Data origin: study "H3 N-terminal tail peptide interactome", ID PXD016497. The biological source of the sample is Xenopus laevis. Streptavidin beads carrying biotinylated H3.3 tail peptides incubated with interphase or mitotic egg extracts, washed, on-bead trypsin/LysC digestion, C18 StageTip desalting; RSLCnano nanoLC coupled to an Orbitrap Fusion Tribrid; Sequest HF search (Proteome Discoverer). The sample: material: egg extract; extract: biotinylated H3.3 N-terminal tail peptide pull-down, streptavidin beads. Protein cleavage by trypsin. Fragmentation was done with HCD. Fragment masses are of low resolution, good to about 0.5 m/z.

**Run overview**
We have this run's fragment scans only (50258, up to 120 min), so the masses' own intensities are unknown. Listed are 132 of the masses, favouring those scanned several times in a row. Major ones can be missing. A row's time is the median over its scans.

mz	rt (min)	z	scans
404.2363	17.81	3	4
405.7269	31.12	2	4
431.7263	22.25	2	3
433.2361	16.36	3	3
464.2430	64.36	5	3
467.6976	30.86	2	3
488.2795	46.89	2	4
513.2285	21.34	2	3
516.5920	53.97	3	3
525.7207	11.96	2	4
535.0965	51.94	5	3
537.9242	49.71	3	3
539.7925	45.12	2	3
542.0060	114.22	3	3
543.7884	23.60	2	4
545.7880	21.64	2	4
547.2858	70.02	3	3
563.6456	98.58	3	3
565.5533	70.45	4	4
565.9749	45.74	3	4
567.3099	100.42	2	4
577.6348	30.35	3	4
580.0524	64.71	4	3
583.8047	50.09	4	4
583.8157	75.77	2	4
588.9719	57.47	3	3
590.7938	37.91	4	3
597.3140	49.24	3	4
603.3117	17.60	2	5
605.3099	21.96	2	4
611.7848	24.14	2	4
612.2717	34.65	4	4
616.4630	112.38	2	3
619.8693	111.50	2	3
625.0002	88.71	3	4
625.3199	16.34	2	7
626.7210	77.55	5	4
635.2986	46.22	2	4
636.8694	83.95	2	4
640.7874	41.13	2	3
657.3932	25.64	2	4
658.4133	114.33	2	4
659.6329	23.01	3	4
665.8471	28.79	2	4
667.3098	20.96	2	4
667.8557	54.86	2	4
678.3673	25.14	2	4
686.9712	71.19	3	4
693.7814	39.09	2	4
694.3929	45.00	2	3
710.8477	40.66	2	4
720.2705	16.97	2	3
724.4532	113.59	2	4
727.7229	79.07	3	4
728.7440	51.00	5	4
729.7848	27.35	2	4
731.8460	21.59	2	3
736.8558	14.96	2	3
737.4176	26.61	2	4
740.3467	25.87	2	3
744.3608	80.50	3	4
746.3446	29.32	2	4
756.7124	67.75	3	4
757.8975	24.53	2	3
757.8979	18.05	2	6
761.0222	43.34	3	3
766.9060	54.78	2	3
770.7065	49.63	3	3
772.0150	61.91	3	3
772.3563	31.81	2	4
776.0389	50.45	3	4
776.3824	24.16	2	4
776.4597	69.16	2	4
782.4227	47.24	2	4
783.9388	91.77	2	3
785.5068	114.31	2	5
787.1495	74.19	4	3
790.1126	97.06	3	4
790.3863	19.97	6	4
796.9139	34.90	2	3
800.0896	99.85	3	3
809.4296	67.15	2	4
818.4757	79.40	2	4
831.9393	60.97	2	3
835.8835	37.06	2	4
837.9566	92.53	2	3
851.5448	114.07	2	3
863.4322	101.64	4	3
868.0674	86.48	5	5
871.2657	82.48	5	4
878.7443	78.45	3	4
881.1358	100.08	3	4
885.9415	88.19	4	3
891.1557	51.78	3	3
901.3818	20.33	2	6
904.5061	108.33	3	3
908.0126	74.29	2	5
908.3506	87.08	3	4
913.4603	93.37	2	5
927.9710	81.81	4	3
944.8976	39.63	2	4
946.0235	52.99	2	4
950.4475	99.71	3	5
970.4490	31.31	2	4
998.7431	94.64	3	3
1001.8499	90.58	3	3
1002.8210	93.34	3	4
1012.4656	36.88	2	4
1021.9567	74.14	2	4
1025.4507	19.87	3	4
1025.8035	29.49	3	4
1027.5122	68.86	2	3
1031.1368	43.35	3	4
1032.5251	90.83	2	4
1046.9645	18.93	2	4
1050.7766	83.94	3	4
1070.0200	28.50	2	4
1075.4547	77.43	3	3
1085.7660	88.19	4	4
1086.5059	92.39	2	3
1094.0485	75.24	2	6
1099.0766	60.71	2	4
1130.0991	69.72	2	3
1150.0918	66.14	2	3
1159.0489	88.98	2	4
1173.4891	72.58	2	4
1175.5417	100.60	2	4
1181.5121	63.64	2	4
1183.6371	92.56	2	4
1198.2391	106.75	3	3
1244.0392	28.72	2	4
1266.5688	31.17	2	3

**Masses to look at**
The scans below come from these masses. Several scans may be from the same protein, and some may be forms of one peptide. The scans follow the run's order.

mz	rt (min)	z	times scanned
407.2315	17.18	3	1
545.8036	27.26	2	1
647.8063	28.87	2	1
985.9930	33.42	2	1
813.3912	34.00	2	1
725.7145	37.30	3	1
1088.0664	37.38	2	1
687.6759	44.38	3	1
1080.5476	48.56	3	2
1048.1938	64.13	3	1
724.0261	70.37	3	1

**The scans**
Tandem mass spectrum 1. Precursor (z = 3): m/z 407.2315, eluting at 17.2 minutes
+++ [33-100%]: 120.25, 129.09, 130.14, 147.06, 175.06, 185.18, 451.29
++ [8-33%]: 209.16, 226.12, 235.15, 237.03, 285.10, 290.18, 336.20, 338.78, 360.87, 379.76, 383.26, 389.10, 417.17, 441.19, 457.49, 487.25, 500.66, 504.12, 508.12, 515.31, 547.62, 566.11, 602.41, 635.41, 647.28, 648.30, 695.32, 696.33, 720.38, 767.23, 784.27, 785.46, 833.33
Putative peptide: EKELFERLR
Reliability: 70%
Lower-ranked matches: KVNVNVDYIR [10%]
The evidence is split between these peptides.
From: Parathyroid hormone/parathyroid hormone-related peptide receptor (crhr1.S, A0A1L8EL17), if the peptide is right
Peak labels under the best match:
175.06: y1
720.38: y5
360.87: y5++
833.33: y6
417.17: y6++
647.28: b5
389.10: b6++
379.76: b6-H2O++
120.25: immonium F

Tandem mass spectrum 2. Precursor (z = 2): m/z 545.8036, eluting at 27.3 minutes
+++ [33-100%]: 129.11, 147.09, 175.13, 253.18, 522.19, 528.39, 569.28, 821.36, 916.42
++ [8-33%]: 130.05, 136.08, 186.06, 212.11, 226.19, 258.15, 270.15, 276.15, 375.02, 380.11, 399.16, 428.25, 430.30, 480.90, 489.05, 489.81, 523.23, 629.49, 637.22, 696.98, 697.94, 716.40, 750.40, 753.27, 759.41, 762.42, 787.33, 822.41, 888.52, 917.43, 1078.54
Putative peptide: LRAIDFAER
Reliability: 99%
From: Large ribosomal subunit protein uL2 (rpl8, P41116)
Peak labels:
175.13: y1
375.02: y3
522.19: y4
637.22: y5
750.40: y6
821.36: y7
270.15: b2
569.28: b5
716.40: b6
787.33: b7
916.42: b8
253.18: b2-NH3
759.41: a7
523.23: y4 M+1
822.41: y7 M+1

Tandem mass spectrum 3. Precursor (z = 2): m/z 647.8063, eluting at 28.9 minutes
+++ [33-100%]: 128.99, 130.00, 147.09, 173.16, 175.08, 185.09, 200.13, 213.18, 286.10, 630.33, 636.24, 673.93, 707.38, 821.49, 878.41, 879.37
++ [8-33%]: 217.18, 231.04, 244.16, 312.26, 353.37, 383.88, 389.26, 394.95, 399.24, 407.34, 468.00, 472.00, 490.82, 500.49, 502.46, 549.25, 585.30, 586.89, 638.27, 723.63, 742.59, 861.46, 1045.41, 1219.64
Putative peptide: DTSLGNASSGMVR
Reliability: 99%
From: LOC446953 protein (rnf113a.S, A3KND7)
Peak labels:
175.08: y1
549.25: y5
636.24: y6
707.38: y7
821.49: y8
878.41: y9
217.18: b2
861.46: y9-NH3
286.10: b3-H2O
399.24: b4-H2O
389.26: a4
879.37: y9 M+1

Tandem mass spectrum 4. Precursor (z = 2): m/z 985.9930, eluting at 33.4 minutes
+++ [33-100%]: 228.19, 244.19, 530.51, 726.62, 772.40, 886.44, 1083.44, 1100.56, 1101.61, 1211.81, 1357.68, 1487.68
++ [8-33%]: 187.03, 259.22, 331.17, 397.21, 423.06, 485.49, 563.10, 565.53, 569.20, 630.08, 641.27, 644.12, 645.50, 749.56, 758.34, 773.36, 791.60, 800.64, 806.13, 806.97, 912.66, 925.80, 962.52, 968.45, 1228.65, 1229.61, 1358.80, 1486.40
Putative peptide: LNVSAEEQLTNNQQASPK
Reliability: 99%
From: MGC79143 protein (sugt1.L, Q6IP01)
Peak labels:
244.19: y2
331.17: y3
772.40: y7
886.44: y8
1100.56: y10
1228.65: y11
1357.68: y12
228.19: b2
641.27: y6-NH3
397.21: b4-NH3
485.49: y9-H2O++ or b5
773.36: y7 M+1
1101.61: y10 M+1
1229.61: y11 M+1
1358.80: y12 M+1

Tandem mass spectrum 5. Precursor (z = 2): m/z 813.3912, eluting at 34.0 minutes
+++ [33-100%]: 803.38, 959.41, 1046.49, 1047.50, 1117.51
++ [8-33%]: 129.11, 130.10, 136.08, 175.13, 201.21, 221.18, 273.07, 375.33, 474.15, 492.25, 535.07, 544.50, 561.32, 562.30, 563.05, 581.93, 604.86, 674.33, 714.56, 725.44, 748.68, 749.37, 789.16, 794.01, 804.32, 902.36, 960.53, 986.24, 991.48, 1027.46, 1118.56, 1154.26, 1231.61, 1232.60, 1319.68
Putative peptide: YGSSNASGVEISAVER
Reliability: 99%
From: TBC1 domain family member 23 (tbc1d23, Q6NRC7)
Peak labels:
175.13: y1
474.15: y4
561.32: y5
674.33: y6
803.38: y7
902.36: y8
959.41: y9
1046.49: y10
1117.51: y11
1231.61: y12
221.18: b2
492.25: b5-NH3
562.30: b6-H2O
563.05: b6-NH3
960.53: y9 M+1
1047.50: y10 M+1
1118.56: y11 M+1
1232.60: y12 M+1

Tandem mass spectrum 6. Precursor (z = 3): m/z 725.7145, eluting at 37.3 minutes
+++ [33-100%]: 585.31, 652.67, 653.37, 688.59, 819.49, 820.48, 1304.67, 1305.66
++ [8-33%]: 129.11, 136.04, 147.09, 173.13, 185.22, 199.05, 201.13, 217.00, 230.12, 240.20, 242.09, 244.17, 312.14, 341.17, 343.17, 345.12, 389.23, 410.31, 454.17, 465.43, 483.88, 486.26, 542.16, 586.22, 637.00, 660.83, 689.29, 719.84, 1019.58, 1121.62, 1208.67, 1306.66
Putative peptide: ISEQTQLAPSTAEPHPVLEK
Reliability: 90%
From: YTH domain-containing family protein (ythdf2.L, Q6DCK2)
Peak labels:
147.09: y1
389.23: y3
585.31: y5
819.49: y7
410.31: y7++
1019.58: y9
1304.67: y12
652.67: y12++
688.59: y13++
201.13: b2
129.11: y1-H2O
312.14: b3-H2O
542.16: b5-NH3
173.13: a2
719.84: precursor-H2O+++
820.48: y7 M+1

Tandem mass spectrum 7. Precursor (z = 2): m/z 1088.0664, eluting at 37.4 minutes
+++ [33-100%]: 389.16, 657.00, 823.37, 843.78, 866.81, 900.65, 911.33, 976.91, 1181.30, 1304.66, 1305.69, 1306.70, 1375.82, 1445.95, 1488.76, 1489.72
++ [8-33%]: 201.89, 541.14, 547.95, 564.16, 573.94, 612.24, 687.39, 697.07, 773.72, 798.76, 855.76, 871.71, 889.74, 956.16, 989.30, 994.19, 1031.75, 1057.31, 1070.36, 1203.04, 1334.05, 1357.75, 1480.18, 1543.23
Putative peptide: ISEQTQLAPSTAEPHPVLEK
Reliability: 90%
From: YTH domain-containing family protein (ythdf2.L, Q6DCK2)
Peak labels:
389.16: y3
1304.66: y12
1375.82: y13
1488.76: y14
1031.75: y19++
687.39: b6
871.71: b8
1357.75: y13-H2O
541.14: b5-H2O
1305.69: y12 M+1
1489.72: y14 M+1

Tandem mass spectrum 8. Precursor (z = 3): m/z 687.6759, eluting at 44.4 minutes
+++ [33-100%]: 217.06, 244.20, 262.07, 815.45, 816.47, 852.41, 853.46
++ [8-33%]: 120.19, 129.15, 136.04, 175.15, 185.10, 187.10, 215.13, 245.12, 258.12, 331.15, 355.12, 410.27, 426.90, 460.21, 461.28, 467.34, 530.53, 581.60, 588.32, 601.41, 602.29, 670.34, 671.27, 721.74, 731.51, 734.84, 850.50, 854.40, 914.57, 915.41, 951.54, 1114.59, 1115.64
Putative peptide: FNVSGSPEQYVPYSTTRK isolated at M+1
Reliability: 90%
From: NADH dehydrogenase [ubiquinone] 1 alpha subcomplex subunit 12 (XELAEV_18021220mg, A0A974DAY5)
Peak labels:
852.41: y7
426.90: y7++
951.54: y8
1114.59: y9
850.50: y15++
262.07: b2
129.15: y1-H2O
244.20: b2-H2O or b5-H2O++
734.84: y12++ or b13++
120.19: immonium F
136.04: immonium Y
853.46: y7 M+1
1115.64: y9 M+1

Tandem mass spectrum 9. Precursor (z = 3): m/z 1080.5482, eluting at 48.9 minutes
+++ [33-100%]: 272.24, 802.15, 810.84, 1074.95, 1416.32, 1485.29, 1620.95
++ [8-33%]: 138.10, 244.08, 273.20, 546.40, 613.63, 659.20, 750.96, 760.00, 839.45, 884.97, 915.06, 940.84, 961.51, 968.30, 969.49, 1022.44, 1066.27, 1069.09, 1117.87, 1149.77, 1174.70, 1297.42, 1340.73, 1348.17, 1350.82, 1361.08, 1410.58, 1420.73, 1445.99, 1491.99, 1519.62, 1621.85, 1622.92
Putative peptide: unassigned

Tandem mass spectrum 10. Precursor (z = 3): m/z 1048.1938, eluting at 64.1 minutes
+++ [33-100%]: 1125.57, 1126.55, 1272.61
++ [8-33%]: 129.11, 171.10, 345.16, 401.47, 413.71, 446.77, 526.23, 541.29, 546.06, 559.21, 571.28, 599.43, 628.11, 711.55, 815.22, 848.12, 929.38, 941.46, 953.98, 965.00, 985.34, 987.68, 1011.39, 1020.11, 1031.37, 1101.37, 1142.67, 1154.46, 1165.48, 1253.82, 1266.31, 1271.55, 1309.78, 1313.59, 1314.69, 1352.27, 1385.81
Putative peptide: KDQNSEINGGVEPTTSTASTPSPSADLLGLR
Reliability: 90%
From: AP-2 complex subunit alpha (ap2a1.L, A0A1L8FNQ2)
Peak labels:
345.16: y3
571.28: y5
941.46: y9
1125.57: y11
1313.59: y13
815.22: b7
929.38: b8
1271.55: b12
1101.37: b22++
1126.55: y11 M+1
1314.69: y13 M+1

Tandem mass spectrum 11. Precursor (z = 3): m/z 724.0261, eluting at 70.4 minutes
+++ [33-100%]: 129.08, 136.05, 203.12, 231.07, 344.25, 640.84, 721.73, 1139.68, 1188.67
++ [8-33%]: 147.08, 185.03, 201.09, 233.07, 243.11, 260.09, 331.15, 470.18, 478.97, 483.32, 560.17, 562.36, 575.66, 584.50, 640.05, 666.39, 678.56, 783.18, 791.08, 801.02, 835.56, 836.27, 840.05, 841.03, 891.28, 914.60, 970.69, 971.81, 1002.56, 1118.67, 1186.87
Putative peptide: TELFVAAEGIHTGQFVYCGK
Reliability: 90%
From: Large ribosomal subunit protein uL2 (rpl8, P41116)
Peak labels:
147.08: y1
470.18: y4
1002.56: y9
1139.68: y10
791.08: y15++
970.69: y18++
231.07: b2
344.25: b3
129.08: y1-H2O
203.12: a2
136.05: immonium Y

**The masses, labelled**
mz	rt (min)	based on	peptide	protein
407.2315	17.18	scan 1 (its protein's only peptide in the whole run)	EKELFERLR (uncertain)	crhr1.S, if the peptide is right (rests on one peptide)
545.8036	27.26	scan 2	LRAIDFAER	rpl8
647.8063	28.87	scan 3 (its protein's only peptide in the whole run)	DTSLGNASSGMVR	rnf113a.S (rests on one peptide)
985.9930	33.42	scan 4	LNVSAEEQLTNNQQASPK	sugt1.L
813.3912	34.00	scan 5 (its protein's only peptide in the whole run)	YGSSNASGVEISAVER	tbc1d23 (rests on one peptide)
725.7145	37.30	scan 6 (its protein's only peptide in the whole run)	ISEQTQLAPSTAEPHPVLEK	ythdf2.L (rests on one peptide)
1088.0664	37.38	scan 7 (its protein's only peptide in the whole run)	ISEQTQLAPSTAEPHPVLEK	ythdf2.L (rests on one peptide)
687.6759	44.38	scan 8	FNVSGSPEQYVPYSTTRK isolated at M+1	NADH dehydrogenase [ubiquinone] 1 alpha subcomplex subunit 12 (A0A974DAY5)
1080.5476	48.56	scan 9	no label	-
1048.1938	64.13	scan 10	KDQNSEINGGVEPTTSTASTPSPSADLLGLR	ap2a1.L
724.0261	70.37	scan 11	TELFVAAEGIHTGQFVYCGK	rpl8

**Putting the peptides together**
- Scans 2 and 11: 2 peptides of Large ribosomal subunit protein uL2 (rpl8, P41116). These scans cover residues 29-37 and 73-92 of its 257 residues.